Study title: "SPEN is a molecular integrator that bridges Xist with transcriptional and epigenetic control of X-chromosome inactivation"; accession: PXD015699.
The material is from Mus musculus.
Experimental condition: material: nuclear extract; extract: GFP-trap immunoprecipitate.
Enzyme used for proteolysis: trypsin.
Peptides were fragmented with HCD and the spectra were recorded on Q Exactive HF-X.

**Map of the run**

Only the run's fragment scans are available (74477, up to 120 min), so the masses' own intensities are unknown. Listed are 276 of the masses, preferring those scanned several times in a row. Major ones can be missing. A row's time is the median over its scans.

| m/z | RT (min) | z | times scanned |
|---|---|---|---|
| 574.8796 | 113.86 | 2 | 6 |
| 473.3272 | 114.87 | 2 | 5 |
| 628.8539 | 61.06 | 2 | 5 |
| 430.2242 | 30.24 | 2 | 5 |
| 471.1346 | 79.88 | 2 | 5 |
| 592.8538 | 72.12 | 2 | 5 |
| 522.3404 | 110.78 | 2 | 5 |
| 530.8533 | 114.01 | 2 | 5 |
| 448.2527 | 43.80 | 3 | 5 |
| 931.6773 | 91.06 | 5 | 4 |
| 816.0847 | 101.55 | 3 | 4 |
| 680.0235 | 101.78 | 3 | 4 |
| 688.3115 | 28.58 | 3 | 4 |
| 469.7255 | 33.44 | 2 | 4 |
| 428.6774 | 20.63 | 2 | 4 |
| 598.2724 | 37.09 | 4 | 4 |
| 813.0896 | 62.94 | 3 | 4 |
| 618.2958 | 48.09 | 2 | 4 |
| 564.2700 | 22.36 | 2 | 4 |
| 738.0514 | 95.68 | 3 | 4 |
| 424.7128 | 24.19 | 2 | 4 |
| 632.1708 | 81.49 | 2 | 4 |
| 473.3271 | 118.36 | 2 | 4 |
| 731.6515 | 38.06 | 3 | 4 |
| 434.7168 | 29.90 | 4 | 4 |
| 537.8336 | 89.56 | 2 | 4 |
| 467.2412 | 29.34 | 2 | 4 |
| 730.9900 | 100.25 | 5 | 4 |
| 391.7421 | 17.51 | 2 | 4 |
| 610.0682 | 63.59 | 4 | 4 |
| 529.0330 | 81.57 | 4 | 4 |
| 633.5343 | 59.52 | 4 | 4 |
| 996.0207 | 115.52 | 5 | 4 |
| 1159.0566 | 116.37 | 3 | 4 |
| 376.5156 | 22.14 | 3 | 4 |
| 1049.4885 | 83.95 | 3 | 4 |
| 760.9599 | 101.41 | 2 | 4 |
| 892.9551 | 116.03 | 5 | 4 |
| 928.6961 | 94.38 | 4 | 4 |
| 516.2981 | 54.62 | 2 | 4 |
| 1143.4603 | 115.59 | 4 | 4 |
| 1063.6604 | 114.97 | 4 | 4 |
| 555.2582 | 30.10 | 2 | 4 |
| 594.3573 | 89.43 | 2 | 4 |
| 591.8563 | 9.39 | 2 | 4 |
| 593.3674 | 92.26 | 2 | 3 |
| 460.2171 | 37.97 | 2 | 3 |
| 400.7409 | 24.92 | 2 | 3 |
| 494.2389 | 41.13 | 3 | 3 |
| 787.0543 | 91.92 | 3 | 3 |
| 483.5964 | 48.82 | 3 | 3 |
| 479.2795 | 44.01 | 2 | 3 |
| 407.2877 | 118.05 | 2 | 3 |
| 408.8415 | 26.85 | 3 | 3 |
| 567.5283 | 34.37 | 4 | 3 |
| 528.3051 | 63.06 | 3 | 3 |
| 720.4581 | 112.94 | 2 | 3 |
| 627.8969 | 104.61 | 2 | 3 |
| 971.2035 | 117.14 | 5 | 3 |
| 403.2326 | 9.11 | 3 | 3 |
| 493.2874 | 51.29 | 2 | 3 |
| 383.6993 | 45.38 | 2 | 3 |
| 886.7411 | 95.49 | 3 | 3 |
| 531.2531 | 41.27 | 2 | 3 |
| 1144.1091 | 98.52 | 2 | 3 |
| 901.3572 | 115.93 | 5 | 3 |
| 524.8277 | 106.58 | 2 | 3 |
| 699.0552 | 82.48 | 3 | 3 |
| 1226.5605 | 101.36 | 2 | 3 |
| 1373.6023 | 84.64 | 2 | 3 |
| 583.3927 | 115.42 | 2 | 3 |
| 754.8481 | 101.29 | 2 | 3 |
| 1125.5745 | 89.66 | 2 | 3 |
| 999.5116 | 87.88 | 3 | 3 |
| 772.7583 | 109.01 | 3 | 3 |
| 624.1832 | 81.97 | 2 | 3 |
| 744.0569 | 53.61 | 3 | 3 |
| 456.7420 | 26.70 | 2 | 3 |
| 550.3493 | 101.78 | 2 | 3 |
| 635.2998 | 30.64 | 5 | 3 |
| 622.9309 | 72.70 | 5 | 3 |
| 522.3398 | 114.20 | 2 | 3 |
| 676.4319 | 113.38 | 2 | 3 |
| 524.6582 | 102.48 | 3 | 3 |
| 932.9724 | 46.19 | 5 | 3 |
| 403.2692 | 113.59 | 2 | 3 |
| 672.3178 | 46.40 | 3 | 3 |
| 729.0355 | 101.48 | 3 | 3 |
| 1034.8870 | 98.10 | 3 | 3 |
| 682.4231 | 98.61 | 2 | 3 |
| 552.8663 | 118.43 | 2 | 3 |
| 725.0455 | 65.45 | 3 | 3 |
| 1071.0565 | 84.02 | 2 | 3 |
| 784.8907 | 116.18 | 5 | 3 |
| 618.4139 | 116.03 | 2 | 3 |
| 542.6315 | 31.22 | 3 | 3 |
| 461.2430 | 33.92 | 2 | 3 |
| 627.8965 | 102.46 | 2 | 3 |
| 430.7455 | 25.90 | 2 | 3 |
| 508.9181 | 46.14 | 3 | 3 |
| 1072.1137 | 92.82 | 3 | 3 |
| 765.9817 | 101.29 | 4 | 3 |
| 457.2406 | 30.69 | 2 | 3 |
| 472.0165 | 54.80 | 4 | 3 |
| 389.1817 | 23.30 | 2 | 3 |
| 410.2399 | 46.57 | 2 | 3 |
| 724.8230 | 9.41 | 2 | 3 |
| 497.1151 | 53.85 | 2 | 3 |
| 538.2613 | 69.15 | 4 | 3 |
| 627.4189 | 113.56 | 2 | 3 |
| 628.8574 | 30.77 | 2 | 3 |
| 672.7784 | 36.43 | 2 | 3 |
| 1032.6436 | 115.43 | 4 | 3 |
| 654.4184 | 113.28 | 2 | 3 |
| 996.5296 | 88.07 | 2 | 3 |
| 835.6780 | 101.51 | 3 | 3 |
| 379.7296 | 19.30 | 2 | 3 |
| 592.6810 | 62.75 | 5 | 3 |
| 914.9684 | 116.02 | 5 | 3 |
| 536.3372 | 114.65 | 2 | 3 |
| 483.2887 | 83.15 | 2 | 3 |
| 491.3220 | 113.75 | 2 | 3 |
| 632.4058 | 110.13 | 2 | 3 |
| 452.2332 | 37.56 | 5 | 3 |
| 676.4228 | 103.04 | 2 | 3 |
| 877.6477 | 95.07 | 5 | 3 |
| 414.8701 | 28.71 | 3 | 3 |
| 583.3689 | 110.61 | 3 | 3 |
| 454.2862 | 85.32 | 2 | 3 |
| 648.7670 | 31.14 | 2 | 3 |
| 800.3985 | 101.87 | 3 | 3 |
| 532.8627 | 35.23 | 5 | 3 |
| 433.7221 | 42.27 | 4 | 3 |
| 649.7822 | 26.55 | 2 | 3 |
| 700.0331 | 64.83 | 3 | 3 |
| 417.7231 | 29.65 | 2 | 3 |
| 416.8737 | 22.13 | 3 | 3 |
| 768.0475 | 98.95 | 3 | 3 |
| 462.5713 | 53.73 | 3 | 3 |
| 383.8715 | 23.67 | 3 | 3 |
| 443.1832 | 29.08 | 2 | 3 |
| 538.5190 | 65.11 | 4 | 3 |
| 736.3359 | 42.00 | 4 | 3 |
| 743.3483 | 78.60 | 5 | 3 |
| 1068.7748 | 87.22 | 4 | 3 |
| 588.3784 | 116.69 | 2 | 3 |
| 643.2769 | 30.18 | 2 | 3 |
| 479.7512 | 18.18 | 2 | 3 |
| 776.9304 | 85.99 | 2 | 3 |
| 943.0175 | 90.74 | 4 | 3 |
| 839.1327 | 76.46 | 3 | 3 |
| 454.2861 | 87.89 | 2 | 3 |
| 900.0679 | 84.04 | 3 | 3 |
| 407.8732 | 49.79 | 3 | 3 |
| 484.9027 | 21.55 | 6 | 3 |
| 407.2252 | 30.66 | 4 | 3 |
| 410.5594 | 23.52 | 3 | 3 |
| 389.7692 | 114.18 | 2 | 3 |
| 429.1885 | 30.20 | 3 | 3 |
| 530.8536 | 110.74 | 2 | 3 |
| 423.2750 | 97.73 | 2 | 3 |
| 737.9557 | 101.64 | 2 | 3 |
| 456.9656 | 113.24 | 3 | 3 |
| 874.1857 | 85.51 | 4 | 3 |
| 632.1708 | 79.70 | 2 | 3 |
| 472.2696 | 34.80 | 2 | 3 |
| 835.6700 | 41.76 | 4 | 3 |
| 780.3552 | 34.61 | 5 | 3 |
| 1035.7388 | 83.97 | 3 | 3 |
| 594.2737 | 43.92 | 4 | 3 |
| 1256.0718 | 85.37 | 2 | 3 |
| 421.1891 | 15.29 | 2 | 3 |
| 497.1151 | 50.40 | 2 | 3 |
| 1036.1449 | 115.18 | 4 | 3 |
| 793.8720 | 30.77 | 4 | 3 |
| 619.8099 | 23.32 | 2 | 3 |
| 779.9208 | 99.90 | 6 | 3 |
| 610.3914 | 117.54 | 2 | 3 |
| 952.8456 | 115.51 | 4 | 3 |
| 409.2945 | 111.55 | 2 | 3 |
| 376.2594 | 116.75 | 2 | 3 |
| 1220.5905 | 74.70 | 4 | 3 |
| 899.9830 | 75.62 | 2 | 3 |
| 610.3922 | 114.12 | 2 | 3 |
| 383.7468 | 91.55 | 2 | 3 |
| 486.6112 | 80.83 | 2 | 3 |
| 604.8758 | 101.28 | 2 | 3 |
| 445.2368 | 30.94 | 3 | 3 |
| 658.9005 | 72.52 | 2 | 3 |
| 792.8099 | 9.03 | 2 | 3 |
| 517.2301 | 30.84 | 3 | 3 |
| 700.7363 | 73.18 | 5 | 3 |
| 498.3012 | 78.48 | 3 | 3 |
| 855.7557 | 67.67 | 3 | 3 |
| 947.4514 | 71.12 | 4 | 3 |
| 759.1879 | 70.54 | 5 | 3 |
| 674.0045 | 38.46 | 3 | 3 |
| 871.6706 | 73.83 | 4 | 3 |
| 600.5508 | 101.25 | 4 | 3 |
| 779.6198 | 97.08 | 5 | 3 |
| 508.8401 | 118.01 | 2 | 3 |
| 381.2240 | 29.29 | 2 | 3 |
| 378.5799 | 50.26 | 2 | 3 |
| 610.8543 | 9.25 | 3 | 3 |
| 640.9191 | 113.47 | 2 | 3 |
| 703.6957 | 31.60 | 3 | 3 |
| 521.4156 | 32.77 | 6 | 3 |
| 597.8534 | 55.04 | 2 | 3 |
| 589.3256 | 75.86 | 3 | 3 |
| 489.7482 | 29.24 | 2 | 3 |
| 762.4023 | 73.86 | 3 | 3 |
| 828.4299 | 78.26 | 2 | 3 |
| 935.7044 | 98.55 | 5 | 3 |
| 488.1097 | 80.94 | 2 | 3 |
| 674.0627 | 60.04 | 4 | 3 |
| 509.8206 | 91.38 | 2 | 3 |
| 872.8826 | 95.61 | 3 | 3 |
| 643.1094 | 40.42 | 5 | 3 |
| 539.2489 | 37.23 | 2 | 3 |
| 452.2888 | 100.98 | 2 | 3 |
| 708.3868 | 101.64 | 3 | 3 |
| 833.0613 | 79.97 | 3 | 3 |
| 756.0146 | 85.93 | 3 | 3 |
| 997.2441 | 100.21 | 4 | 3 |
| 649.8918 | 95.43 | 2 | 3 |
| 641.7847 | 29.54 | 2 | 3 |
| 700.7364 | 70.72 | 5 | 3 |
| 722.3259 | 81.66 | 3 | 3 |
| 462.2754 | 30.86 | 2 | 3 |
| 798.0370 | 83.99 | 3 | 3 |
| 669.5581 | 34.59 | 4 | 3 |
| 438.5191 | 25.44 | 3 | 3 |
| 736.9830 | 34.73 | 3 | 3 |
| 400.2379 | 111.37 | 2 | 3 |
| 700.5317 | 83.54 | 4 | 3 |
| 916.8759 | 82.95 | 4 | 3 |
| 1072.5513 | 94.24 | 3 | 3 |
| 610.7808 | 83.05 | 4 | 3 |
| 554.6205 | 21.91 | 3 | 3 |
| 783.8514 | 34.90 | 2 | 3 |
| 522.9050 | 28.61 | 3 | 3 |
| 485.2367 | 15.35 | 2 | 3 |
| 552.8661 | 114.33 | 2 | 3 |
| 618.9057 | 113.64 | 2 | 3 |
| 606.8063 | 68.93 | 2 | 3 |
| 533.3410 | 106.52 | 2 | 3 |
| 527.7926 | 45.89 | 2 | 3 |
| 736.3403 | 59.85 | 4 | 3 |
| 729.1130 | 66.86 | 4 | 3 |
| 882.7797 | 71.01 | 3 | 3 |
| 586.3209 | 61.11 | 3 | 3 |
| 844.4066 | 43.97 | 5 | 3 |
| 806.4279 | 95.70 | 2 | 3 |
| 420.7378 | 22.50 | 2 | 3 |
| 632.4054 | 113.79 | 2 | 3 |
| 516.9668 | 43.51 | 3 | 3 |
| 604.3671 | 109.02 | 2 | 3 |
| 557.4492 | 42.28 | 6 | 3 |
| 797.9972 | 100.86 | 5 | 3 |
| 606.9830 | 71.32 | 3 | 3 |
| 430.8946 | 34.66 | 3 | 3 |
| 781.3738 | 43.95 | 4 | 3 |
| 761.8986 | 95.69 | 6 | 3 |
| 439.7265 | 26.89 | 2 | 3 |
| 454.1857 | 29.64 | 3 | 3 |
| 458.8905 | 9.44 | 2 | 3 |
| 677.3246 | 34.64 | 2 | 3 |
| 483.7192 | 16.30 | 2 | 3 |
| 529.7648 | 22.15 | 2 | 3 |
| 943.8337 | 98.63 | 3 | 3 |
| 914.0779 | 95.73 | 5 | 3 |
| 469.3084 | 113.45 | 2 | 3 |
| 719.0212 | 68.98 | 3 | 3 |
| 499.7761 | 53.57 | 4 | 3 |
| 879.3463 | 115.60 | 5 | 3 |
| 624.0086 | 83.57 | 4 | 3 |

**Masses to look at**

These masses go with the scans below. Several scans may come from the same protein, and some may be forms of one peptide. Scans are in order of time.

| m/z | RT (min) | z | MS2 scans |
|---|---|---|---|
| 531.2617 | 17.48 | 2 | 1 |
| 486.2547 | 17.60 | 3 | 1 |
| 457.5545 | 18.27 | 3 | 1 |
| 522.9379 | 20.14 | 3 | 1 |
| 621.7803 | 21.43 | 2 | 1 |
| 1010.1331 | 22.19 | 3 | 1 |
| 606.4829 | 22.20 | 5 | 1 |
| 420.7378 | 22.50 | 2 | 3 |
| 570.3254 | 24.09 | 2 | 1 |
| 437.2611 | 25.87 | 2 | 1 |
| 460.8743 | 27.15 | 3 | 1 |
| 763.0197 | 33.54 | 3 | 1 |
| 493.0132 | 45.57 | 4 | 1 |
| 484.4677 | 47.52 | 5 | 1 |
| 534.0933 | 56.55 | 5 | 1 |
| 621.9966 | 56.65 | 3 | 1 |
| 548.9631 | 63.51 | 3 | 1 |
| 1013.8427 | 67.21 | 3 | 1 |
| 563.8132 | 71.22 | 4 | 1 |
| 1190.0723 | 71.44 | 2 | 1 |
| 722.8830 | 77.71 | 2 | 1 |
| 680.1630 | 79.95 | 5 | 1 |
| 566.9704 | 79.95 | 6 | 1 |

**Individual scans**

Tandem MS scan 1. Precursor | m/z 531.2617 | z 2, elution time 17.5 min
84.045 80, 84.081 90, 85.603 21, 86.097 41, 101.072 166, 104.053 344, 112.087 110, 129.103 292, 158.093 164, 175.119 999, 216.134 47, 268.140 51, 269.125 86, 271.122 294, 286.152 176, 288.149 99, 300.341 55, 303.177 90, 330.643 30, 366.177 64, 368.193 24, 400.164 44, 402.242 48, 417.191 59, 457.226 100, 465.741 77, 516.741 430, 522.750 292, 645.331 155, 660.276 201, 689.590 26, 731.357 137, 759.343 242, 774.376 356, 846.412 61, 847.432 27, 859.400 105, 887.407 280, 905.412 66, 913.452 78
Assigned peaks:
84.045,immonium E-H2O
101.072,immonium Q
104.053,immonium M
112.087,immonium R-NH3
158.093,y1-NH3
175.119,y1
271.122,b2-NH3
286.152,y2-NH3
288.149,b2
303.177,y2
330.643,b5^2+
400.164,b3-NH3
402.242,y3
417.191,b3
457.226,y7-NH3^2+
465.741,y7^2+
522.750,precursor-NH3^2+
645.331,y5
660.276,b5
759.343,b6
774.376,y6
887.407,b7
913.452,y7-NH3
ID: MREENVQR (almost certain, 99%)
From: Protein BEX1 (Bex1, Q9R224) (or a close relative)

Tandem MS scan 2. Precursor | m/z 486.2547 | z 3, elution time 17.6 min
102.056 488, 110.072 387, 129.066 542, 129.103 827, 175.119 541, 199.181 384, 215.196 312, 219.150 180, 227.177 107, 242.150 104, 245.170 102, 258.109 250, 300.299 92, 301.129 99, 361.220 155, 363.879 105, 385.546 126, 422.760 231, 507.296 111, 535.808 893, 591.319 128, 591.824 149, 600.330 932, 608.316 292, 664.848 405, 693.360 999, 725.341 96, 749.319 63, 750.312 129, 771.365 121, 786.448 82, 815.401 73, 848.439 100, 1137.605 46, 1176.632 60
Assigned peaks:
102.056,immonium E
129.066,b2
175.119,y1
258.109,b3
361.220,y3
507.296,y9^2+
535.808,y10^2+
591.319,y11-H2O^2+
591.824,y11-H2O^2+ M+1
600.330,y11^2+
664.848,y12^2+
693.360,y13^2+
786.448,y7
ID: AGEEGARPAKESVR (almost certain, 99%)
From: Probable fibrosin-1 (Fbrs, Q8R089)

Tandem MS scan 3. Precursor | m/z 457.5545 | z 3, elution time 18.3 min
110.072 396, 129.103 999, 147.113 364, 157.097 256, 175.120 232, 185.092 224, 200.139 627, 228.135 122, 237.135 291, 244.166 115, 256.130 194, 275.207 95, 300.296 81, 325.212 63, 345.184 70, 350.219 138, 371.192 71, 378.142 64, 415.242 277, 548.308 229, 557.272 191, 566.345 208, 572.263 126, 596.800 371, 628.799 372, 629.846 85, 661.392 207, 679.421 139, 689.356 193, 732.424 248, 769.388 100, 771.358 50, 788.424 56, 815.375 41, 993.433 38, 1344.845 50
Assigned peaks:
110.072,immonium H
129.103,y1-H2O
147.113,y1
200.139,a2
228.135,b2
275.207,y2
572.263,y9^2+
628.799,y10^2+
769.388,y6
ID: NLNMENDHQKK (almost certain, 99%)
From: Protein BEX1 (Bex1, Q9R224)

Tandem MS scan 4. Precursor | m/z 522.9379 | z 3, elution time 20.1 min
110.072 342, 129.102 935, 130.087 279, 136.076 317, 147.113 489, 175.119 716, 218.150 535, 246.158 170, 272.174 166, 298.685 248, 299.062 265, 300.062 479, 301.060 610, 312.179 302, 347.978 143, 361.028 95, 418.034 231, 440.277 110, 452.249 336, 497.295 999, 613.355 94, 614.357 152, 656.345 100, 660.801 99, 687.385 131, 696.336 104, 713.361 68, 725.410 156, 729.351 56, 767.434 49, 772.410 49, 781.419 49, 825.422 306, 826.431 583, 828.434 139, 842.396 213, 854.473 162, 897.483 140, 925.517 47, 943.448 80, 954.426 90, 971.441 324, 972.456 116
Assigned peaks:
110.072,immonium H
175.119,y1
298.685,y5^2+
312.179,y2
440.277,y3
497.295,y4
656.345,b5
696.336,b6-NH3
713.361,b6
725.410,y6
842.396,b7
943.448,a8
954.426,b8-NH3
971.441,b8
ID: QLREEGEEVGKHR (almost certain, 99%)
From: Coiled-coil domain-containing protein 12 (Ccdc12, Q8R344)

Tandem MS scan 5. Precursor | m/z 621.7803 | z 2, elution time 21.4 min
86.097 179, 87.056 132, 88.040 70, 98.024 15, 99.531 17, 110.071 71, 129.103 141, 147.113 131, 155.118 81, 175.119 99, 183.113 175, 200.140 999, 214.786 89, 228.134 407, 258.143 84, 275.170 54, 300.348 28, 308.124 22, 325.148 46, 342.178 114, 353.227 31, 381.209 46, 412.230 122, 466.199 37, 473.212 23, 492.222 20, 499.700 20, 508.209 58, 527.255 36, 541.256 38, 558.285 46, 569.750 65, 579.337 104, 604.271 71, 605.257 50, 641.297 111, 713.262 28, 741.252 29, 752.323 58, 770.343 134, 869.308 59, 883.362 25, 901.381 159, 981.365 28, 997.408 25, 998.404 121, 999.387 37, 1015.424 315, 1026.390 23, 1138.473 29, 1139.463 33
Relative to scan 3, this peptide measures about 128.10 Da lighter. The peaks in common include scan 3's b2 and y1. Moved by the same mass, divided by the ion's charge: scan 3's y6 to 641.297 (y5 here), y9^2+ to 508.209 (y8^2+ here).
Assigned peaks:
86.097,immonium L/I
87.056,a1
88.040,immonium D
110.071,immonium H
129.103,y1-H2O
147.113,y1
200.140,a2
228.134,b2
258.143,y2-NH3
275.170,y2
325.148,b3-NH3
342.178,b3
412.230,y3
473.212,b4
499.700,y8-NH3^2+
508.209,y8^2+
527.255,y4
641.297,y5
752.323,y6-H2O
770.343,y6
883.362,y7-H2O
901.381,y7
997.408,y8-H2O
998.404,y8-NH3
1015.424,y8
ID: NLNMENDHQK (almost certain, 99%)
From: Protein BEX1 (Bex1, Q9R224)

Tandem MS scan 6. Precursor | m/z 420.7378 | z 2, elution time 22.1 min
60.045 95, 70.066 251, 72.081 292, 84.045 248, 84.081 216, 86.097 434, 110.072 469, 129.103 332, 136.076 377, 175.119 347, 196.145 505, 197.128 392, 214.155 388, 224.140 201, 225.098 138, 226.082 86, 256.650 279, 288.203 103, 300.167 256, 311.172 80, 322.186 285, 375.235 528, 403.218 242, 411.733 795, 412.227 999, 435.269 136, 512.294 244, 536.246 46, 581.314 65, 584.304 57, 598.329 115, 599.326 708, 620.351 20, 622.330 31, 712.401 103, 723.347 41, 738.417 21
Assigned peaks:
60.045,immonium S
84.045,immonium Q-NH3
86.097,immonium L/I
110.072,immonium H
175.119,y1
214.155,a2
224.140,b2-H2O
225.098,int(SH)
256.650,y4^2+
288.203,y2
300.167,y5^2+
311.172,b3-H2O
375.235,y3
411.733,precursor-H2O^2+
412.227,precursor-NH3^2+
512.294,y4
536.246,b5-NH3
581.314,y5-H2O
599.326,y5
ID: QLSHSLR (almost certain, 99%)
From: Protein BEX1 (Bex1, Q9R224) (or a close relative)

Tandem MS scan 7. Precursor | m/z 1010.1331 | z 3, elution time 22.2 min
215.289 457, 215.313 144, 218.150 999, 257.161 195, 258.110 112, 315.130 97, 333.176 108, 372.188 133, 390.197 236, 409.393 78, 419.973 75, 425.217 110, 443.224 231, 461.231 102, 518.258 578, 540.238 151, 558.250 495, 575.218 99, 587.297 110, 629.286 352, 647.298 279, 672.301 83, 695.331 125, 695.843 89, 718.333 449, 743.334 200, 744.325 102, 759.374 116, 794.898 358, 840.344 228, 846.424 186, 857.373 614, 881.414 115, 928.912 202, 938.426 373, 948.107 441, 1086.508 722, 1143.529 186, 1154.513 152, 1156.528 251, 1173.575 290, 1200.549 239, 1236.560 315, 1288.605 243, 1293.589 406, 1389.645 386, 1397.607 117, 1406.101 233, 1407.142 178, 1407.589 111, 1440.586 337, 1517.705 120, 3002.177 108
Assigned peaks:
218.150,y2
257.161,int(QK)
258.110,b3
315.130,b4
333.176,y3
372.188,y4-H2O
390.197,y4
425.217,b5-H2O
443.224,b5
461.231,y5
518.258,y6
540.238,b6-H2O
558.250,b6
587.297,y12^2+
629.286,b7
647.298,y7
695.331,y14^2+
718.333,y8
743.334,b8
759.374,y15^2+
794.898,y16^2+
840.344,b9-NH3
846.424,y9
857.373,b9
948.107,y29^3+
1086.508,y22^2+
1143.529,y23^2+
1154.513,b12
1173.575,y12
1200.549,y24^2+
1288.605,y13
1293.589,y26^2+
1389.645,y14
1397.607,b29-NH3^2+
1406.101,b29^2+
1440.586,b15
ID: ADAGKDANNPAENGDAKTDQAQKAEGAGDAK (almost certain, 99%)
From: Non-histone chromosomal protein HMG-17 (Hmgn2, P09602)

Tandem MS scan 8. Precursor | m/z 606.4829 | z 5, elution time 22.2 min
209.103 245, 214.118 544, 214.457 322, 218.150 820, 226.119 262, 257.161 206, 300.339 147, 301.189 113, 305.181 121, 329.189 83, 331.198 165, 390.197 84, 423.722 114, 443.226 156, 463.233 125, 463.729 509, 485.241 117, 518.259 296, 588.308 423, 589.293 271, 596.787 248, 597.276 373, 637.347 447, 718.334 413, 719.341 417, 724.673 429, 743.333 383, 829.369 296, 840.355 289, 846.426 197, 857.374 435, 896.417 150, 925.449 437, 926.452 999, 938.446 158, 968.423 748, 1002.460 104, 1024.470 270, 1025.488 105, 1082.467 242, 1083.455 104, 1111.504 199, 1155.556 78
Same neutral mass as scan 7, at another charge and at about the same time. Shared peaks include that scan's b5, b8, b9, y2, y4, y6, y8 and y9.
Assigned peaks:
218.150,y2
257.161,int(AGK)
301.189,int(AKT)
390.197,y4
423.722,y9^2+
443.226,b5
518.259,y6
718.334,y8
724.673,y22^3+
743.333,b8
840.355,b9-NH3
846.426,y9
857.374,b9
1002.460,y20^2+
1083.455,b22-NH3^2+
1155.556,y12-H2O
ID: ADAGKDANNPAENGDAKTDQAQKAEGAGDAK (highly likely, 90%)
From: Non-histone chromosomal protein HMG-17 (Hmgn2, P09602)

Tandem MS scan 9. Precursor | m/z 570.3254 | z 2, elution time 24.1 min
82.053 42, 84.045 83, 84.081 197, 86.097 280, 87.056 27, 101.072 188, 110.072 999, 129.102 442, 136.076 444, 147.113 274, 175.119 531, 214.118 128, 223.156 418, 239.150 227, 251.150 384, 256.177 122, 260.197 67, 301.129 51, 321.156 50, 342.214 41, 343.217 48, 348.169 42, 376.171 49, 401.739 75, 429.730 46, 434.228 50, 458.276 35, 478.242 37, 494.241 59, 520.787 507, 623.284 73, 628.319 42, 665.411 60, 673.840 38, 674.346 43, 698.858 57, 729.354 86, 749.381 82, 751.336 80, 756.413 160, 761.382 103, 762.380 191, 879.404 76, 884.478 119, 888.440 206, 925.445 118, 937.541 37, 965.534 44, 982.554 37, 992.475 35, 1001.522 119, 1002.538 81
Assigned peaks:
84.045,immonium Q-NH3
86.097,immonium L/I
101.072,immonium Q
110.072,immonium H
136.076,immonium Y
175.119,y1
239.150,b2-NH3
256.177,b2
301.129,int(HY)
321.156,y2-NH3
401.739,b7^2+
434.228,y7-NH3^2+
520.787,y8^2+
665.411,b6
756.413,y6
884.478,y7
937.541,a8
965.534,b8
ID: VRQPIAHYR (almost certain, 98%)
From: Protein BEX1 (Bex1, Q9R224)

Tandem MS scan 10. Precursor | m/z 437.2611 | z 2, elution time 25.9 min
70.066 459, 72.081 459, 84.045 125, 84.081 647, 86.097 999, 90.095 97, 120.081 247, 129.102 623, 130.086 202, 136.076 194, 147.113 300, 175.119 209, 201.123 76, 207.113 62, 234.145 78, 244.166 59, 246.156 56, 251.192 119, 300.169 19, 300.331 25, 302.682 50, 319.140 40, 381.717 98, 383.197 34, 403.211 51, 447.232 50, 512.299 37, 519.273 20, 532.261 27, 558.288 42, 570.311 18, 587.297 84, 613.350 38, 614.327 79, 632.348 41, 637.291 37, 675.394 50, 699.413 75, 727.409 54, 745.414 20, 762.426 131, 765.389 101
Assigned peaks:
84.045,immonium E-H2O
84.081,immonium K-NH3
86.097,immonium L/I
175.119,y1
246.156,y2
614.327,y5-H2O
632.348,y5
699.413,b6
727.409,y6-H2O
745.414,y6
ID: KLEEKAR (about even, 55%)
From: Protein FAM193A (Fam193a, Q8CGI1), if the peptide is right

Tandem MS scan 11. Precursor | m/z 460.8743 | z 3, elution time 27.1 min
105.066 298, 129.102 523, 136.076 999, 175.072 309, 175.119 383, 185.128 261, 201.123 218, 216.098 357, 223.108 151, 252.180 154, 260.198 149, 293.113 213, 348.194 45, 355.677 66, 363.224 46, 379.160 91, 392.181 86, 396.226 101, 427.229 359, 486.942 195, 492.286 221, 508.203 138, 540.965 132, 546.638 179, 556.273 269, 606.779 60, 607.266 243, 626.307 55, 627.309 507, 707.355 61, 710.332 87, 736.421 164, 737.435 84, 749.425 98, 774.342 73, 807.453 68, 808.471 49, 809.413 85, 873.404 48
Assigned peaks:
136.076,immonium Y
185.128,y1
216.098,b2
293.113,int(YE)
379.160,b3
392.181,int(YEV)
427.229,y3
508.203,b4
556.273,y4
607.266,b5
627.309,y5
774.342,y6
809.413,y7-CH4SO
873.404,y7
ID: SQYEVM[Oxidation]AEQNR[Label:13C(6)15N(4)] (almost certain, 99%)

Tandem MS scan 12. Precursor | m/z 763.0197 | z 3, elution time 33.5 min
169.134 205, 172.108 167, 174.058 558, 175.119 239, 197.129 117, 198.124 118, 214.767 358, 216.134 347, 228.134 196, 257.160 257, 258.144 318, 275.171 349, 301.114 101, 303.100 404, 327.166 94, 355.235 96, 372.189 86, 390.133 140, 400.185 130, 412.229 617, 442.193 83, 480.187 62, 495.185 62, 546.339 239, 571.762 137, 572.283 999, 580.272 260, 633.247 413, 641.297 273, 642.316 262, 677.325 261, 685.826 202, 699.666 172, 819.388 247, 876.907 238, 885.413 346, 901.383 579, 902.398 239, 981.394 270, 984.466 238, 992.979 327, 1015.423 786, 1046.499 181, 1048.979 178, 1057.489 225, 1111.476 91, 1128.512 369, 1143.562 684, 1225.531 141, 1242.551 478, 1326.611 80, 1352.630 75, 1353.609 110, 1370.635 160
Against scan 5, the neutral mass is about 1044.49 Da heavier. Recurring here: that scan's y2, y3, y5, y7 and y8.
Assigned peaks:
174.058,b1
198.124,int(SK-H2O)
216.134,int(SK)
228.134,int(NL)
257.160,y2-H2O
258.144,y2-NH3
275.171,y2
301.114,int(DQG)
303.100,b2
372.189,int(KDQ)
390.133,b3
400.185,int(DQGV)
412.229,y3
442.193,y7-H2O^2+
571.762,b10-NH3^2+
580.272,b10^2+
633.247,b5
641.297,y5
685.826,y11^2+
819.388,y14-NH3^2+
876.907,y15-NH3^2+
885.413,y15^2+
901.383,y7
984.466,y17-NH3^2+
992.979,y17^2+
1015.423,y8
1048.979,y18-NH3^2+
1057.489,y18^2+
1111.476,y9-NH3
1128.512,y9
1225.531,y10-NH3
1242.551,y10
1352.630,y11-H2O
1353.609,y11-NH3
1370.635,y11
ID: [Acetyl]-MESKDQGVKNLNMENDHQK (almost certain, 99%)
From: Protein BEX1 (Bex1, Q9R224)

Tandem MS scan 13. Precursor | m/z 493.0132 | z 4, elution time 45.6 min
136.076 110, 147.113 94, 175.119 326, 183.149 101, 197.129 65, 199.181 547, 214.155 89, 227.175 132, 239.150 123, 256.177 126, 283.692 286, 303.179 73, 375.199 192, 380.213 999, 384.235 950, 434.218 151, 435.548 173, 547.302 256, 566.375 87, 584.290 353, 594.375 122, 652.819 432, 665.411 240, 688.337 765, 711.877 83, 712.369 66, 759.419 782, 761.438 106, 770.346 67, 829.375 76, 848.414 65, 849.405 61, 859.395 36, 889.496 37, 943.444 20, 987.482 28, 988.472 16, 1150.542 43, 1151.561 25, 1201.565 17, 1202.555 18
Compared with scan 9, this peptide measures about 829.39 Da heavier. Shared peaks include scan 9's b2, b6 and y1.
Assigned peaks:
136.076,immonium Y
175.119,y1
239.150,b2-NH3
256.177,b2
303.179,y2
384.235,b3
434.218,y3
435.548,y9^3+
547.302,y4
566.375,a5
584.290,y8^2+
594.375,b5
652.819,y9^2+
665.411,b6
688.337,y10^2+
711.877,b11^2+
848.414,y6
987.482,y7-NH3
1150.542,y8-NH3
ID: VRQPIAHYRWDLMQR (almost certain, 99%)
From: Protein BEX1 (Bex1, Q9R224)

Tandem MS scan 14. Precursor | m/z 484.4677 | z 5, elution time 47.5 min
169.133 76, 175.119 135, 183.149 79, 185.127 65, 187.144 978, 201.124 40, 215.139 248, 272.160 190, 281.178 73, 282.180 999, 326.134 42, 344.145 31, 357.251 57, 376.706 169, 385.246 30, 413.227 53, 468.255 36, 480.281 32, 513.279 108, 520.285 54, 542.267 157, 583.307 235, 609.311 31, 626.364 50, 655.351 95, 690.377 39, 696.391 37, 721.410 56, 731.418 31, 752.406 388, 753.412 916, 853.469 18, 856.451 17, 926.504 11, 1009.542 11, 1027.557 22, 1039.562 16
Assigned peaks:
175.119,y1
376.706,y6^2+
413.227,y3
468.255,y8-NH3^2+
520.285,y9^2+
542.267,y4
626.364,b19^3+
655.351,y5
690.377,b14^2+
752.406,y6
1039.562,y9
ID: GVAGLRDGKEVTPVSSIPIETHR (highly likely, 90%)
From: Endoplasmic reticulum transmembrane helix translocase (Atp13a1, Q9EPE9)

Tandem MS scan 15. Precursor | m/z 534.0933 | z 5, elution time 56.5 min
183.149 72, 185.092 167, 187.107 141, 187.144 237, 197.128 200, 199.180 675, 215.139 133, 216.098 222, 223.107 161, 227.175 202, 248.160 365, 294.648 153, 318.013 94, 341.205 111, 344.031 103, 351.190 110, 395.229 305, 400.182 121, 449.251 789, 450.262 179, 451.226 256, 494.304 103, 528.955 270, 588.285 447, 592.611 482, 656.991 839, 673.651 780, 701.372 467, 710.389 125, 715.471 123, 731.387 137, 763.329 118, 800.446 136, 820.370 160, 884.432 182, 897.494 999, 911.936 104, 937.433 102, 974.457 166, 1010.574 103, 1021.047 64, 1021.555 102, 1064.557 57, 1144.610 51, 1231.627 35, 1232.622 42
Assigned peaks:
185.092,int(PS)
187.144,int(TL-CO)
197.128,int(PV)
199.180,a2
215.139,int(TL)
216.098,int(SQ)
227.175,b2
294.648,y4^2+
351.190,y5^2+
400.182,int(PSQS)
449.251,y7^2+
451.226,y3
588.285,y4
701.372,y5
800.446,y6
897.494,y7
1010.574,y8
1021.047,y17^2+
1021.555,y17^2+ M+1
1064.557,y18^2+
ID: LLPSQSPDQHPNKTLLPVLHFER (highly likely, 90%)
From: F-box only protein 5 (Fbxo5, Q7TSG3)

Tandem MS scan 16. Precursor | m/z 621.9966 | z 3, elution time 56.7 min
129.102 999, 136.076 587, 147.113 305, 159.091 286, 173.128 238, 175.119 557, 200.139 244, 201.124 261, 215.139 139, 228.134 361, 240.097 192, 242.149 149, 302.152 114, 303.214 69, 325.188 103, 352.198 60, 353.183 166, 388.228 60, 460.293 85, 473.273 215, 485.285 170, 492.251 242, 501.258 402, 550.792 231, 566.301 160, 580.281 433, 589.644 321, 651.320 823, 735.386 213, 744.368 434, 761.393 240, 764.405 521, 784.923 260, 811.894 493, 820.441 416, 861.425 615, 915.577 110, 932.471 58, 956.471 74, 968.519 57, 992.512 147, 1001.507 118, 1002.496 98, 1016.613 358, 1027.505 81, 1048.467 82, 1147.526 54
Assigned peaks:
175.119,y1
492.251,b8-H2O^2+
501.258,b8^2+
550.792,b9^2+
580.281,y5
651.320,y6
744.368,b6
764.405,y7
992.512,y9
1001.507,b8
ID: VDREMLKEVIASGNFR (highly likely, 90%)
From: F-box only protein 5 (Fbxo5, Q7TSG3)

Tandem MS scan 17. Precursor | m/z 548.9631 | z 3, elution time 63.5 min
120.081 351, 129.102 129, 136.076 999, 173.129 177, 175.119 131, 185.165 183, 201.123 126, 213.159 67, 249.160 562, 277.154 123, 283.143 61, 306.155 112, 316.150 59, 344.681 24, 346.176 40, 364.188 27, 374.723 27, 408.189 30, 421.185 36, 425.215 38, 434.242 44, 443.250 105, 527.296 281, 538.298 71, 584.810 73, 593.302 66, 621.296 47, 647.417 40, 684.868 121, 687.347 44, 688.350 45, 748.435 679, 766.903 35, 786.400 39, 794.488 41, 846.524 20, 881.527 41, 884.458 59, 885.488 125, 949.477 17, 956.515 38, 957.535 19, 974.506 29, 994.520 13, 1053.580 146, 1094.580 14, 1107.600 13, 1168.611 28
Assigned peaks:
136.076,immonium Y
173.129,int(SL-CO)
175.119,y1
201.123,int(SL)
249.160,a2
277.154,b2
306.155,int(PAH)
316.150,int(SLD)
346.176,b3-H2O
364.188,b3
374.723,y6^2+
408.189,y3-NH3
421.185,int(DPAH)
425.215,y3
434.242,y7-H2O^2+
443.250,y7^2+
527.296,y9^2+
538.298,y4
584.810,y10^2+
684.868,y12^2+
748.435,y6
885.488,y7
1053.580,y9
1168.611,y10
ID: LYSLDPAHPLLYSR (almost certain, 99%)
From: Probable fibrosin-1 (Fbrs, Q8R089)

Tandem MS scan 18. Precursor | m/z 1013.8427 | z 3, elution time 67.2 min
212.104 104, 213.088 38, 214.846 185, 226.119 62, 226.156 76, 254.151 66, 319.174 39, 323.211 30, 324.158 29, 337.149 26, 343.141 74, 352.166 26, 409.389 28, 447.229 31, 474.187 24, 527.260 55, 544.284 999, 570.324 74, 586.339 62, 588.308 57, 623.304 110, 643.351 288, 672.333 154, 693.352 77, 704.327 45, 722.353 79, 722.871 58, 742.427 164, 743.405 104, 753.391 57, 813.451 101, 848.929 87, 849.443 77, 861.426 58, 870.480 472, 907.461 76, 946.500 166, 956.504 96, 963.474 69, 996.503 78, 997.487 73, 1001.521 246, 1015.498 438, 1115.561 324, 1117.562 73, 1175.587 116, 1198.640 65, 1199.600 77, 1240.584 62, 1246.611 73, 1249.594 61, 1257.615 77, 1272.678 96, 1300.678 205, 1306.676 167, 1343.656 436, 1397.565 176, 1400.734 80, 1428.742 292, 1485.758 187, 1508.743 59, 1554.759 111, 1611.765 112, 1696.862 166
Assigned peaks:
212.104,int(PN)
226.119,int(PQ)
226.156,a3
254.151,b3
319.174,y3
343.141,int(NPM)
447.229,y4
474.187,int(PMNM)
527.260,y5-NH3
544.284,y5
643.351,y6
672.333,y13^2+
742.427,y7
813.451,y8
848.929,b18^2+
861.426,y17-H2O^2+
870.480,y9
946.500,b10
1001.521,y10
1115.561,y11
1246.611,y12
1300.678,b14
1343.656,y13
1428.742,b15
1485.758,b16
1554.759,y15
1611.765,y16
1696.862,b18
ID: GPVPGPRGPMPSGIQGPNPMNMGAVVPQGSR (almost certain, 99%)
From: Cleavage stimulation factor subunit 2 (Cstf2, Q8BIQ5)

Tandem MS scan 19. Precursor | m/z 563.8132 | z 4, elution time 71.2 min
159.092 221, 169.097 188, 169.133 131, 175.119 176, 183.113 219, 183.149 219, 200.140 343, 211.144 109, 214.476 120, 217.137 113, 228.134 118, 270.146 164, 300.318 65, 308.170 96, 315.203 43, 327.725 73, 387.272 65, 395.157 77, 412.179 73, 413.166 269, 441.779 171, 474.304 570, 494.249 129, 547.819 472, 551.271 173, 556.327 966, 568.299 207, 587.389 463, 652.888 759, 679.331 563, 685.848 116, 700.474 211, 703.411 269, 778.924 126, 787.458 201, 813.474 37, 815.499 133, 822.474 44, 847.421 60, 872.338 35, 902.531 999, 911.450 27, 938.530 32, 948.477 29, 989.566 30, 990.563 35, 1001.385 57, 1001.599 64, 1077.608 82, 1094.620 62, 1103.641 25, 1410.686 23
Assigned peaks:
159.092,immonium W
175.119,y1
270.146,int(PAT)
308.170,b3
327.725,y5^2+
441.779,y7^2+
494.249,b4
547.819,y9^2+
551.271,b5
652.888,y11^2+
679.331,b6
685.848,b13^2+
703.411,y12^2+
787.458,y14^2+
847.421,b8
948.477,b9
1077.608,y9-NH3
1094.620,y9
ID: HGLWGQPATPLPDVELRLPR (almost certain, 99%)
From: DNA polymerase subunit gamma-1 (Polg, P54099)

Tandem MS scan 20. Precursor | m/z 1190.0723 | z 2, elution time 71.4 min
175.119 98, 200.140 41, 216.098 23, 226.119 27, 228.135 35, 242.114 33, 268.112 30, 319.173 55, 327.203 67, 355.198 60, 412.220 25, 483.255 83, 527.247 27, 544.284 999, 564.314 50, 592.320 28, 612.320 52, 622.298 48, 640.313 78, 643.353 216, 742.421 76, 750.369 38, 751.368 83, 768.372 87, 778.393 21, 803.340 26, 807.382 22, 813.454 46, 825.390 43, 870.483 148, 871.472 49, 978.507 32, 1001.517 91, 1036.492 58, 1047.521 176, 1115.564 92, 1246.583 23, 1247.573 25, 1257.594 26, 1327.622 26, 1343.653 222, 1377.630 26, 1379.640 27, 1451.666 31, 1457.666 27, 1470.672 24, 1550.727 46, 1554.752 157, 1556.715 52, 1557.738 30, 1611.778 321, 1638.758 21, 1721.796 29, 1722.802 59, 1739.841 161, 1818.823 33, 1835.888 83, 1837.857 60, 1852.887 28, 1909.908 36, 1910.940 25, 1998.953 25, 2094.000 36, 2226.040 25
Against scan 18, this peptide measures about 660.38 Da lighter. Shared peaks include scan 18's y8, y9, y10, y11, y12, y13, y15 and y16. Moved by the same mass: that scan's b14 to 640.313 (b7 here), b15 to 768.372 (b8 here), b16 to 825.390 (b9 here), b18 to 1036.492 (b11 here).
Assigned peaks:
175.119,y1
226.119,int(PQ)
228.135,int(GAV)
242.114,int(PSG)
268.112,b3-H2O
319.173,y3
327.203,int(GAVV)
355.198,int(PSGI)
483.255,int(PSGIQ)
527.247,y5-NH3
544.284,y5
612.320,a7
622.298,b7-H2O
640.313,b7
643.353,y6
742.421,y7
750.369,b8-H2O
768.372,b8
807.382,b9-H2O
813.454,y8
825.390,b9
870.483,y9
1001.517,y10
1036.492,b11
1047.521,y21^2+
1115.564,y11
1246.583,y12
1247.573,b13-NH3
1343.653,y13
1554.752,y15
1611.778,y16
1721.796,y17-H2O
1722.802,y17-NH3
1739.841,y17
1818.823,b19-NH3
1835.888,b19
1852.887,y18
1909.908,y19
2094.000,y21
ID: GPMPSGIQGPNPMNMGAVVPQGSR (almost certain, 99%)
From: Cleavage stimulation factor subunit 2 (Cstf2, Q8BIQ5)

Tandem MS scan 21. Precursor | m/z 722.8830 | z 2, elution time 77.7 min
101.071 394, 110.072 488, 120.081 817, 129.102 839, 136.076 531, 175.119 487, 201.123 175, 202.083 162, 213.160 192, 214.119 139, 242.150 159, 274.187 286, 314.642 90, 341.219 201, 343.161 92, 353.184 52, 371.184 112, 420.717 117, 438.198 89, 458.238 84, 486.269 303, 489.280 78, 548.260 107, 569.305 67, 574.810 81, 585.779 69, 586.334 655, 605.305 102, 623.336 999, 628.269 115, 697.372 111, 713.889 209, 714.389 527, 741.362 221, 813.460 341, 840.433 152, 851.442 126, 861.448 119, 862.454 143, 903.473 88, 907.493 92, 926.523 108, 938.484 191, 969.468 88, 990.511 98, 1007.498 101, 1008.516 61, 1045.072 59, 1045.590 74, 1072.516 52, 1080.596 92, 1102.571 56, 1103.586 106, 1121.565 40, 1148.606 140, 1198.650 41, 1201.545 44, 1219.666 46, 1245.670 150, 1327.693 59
Assigned peaks:
101.071,a1
120.081,immonium F
175.119,y1
458.238,y4
489.280,b5-H2O
574.810,y10^2+
605.305,y5
623.336,y11^2+
851.442,y7
938.484,y8
1148.606,y10
1245.670,y11
ID: QAPPLSFVFGPER (almost certain, 99%)
From: KICSTOR complex protein SZT2 (Szt2, A2A9C3)

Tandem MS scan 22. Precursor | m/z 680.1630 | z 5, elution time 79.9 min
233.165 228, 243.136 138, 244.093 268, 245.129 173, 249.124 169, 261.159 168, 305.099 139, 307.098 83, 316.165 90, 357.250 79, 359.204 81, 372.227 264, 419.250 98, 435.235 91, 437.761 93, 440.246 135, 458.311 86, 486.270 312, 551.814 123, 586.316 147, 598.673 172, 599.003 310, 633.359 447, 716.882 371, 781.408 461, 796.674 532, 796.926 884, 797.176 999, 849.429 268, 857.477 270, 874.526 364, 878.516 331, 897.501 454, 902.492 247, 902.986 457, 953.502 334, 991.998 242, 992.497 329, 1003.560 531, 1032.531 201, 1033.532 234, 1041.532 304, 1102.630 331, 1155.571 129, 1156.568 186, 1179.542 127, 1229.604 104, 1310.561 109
Assigned peaks:
372.227,y3
437.761,y7^2+
486.270,y4
551.814,y9^2+
857.477,y22^3+
874.526,y7
1003.560,y8
1041.532,b27^3+
1102.630,y9
ID: NVTFEHVKGVEEAKQELQEVVEFLKNPQK (highly likely, 90%)
From: ATP-dependent zinc metalloprotease YME1L1 (Yme1l1, O88967)

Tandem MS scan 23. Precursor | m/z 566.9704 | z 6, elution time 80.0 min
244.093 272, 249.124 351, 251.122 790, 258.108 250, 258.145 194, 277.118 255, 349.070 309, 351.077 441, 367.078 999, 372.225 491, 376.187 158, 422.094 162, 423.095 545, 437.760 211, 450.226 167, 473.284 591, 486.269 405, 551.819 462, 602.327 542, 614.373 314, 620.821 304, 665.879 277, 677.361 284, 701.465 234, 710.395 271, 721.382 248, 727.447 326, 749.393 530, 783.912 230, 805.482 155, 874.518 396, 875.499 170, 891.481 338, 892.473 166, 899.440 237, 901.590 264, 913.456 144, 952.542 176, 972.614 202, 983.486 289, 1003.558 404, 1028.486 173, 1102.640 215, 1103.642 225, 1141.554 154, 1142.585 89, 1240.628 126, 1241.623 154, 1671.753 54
Same neutral mass as scan 22, in a different charge state and at about the same time. Shared peaks include scan 22's y3, y4, y7, y7^2+, y8, y9 and y9^2+.
Assigned peaks:
258.145,y2-NH3
372.225,y3
376.187,int(VEF)
437.760,y7^2+
486.269,y4
551.819,y9^2+
620.821,b11^2+
665.879,y11^2+
721.382,y12-NH3^2+
727.447,y6
874.518,y7
913.456,b16^2+
1003.558,y8
1102.640,y9
1103.642,y9 M+1
1240.628,b11
1241.623,b11 M+1
ID: NVTFEHVKGVEEAKQELQEVVEFLKNPQK (highly likely, 90%)
From: ATP-dependent zinc metalloprotease YME1L1 (Yme1l1, O88967)

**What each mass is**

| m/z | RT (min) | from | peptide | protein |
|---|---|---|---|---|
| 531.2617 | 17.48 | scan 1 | MREENVQR | Bex1 (or a close relative) |
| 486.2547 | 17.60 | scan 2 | AGEEGARPAKESVR | Fbrs |
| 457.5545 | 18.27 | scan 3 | NLNMENDHQKK | Bex1 |
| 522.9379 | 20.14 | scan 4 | QLREEGEEVGKHR | Ccdc12 |
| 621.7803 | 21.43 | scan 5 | NLNMENDHQK | Bex1 |
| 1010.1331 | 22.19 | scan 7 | ADAGKDANNPAENGDAKTDQAQKAEGAGDAK | Hmgn2 |
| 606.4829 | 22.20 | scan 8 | ADAGKDANNPAENGDAKTDQAQKAEGAGDAK | Hmgn2 |
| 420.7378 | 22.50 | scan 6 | QLSHSLR | Bex1 (or a close relative) |
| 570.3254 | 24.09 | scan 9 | VRQPIAHYR | Bex1 |
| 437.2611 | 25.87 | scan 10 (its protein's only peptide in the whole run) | KLEEKAR (uncertain) | Fam193a, if the peptide is right (rests on one peptide) |
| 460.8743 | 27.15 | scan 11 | SQYEVM[Oxidation]AEQNR[Label:13C(6)15N(4)] | - |
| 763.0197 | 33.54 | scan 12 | [Acetyl]-MESKDQGVKNLNMENDHQK | Bex1 |
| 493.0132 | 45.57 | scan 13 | VRQPIAHYRWDLMQR | Bex1 |
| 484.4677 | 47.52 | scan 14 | GVAGLRDGKEVTPVSSIPIETHR | Atp13a1 |
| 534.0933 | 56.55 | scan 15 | LLPSQSPDQHPNKTLLPVLHFER | Fbxo5 |
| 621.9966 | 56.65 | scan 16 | VDREMLKEVIASGNFR | Fbxo5 |
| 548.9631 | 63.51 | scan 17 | LYSLDPAHPLLYSR | Fbrs |
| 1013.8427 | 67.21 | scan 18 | GPVPGPRGPMPSGIQGPNPMNMGAVVPQGSR | Cstf2 |
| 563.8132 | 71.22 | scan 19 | HGLWGQPATPLPDVELRLPR | Polg |
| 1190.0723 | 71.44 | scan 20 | GPMPSGIQGPNPMNMGAVVPQGSR | Cstf2 |
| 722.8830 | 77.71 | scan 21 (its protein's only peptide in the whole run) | QAPPLSFVFGPER | Szt2 (rests on one peptide) |
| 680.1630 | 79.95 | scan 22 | NVTFEHVKGVEEAKQELQEVVEFLKNPQK | Yme1l1 |
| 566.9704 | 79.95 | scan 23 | NVTFEHVKGVEEAKQELQEVVEFLKNPQK | Yme1l1 |

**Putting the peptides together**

- Scans 1, 3, 5, 6, 9, 12 and 13: 7 peptides of Protein BEX1 (Bex1, Q9R224). These scans cover residues 1-20, 58-72, 80-87 and 103-109 of its 128 residues. 2 of the peptides could also come from a close relative.
- Scans 2 and 17: 2 peptides of Probable fibrosin-1 (Fbrs, Q8R089). These scans cover residues 289-302 and 401-414 of its 466 residues.
- Scans 15 and 16: 2 peptides of F-box only protein 5 (Fbxo5, Q7TSG3). These scans cover residues 152-174 and 190-205 of its 421 residues.
- Scans 18 and 20: 2 peptides of Cleavage stimulation factor subunit 2 (Cstf2, Q8BIQ5). These scans cover residues 472-502 of its 580 residues.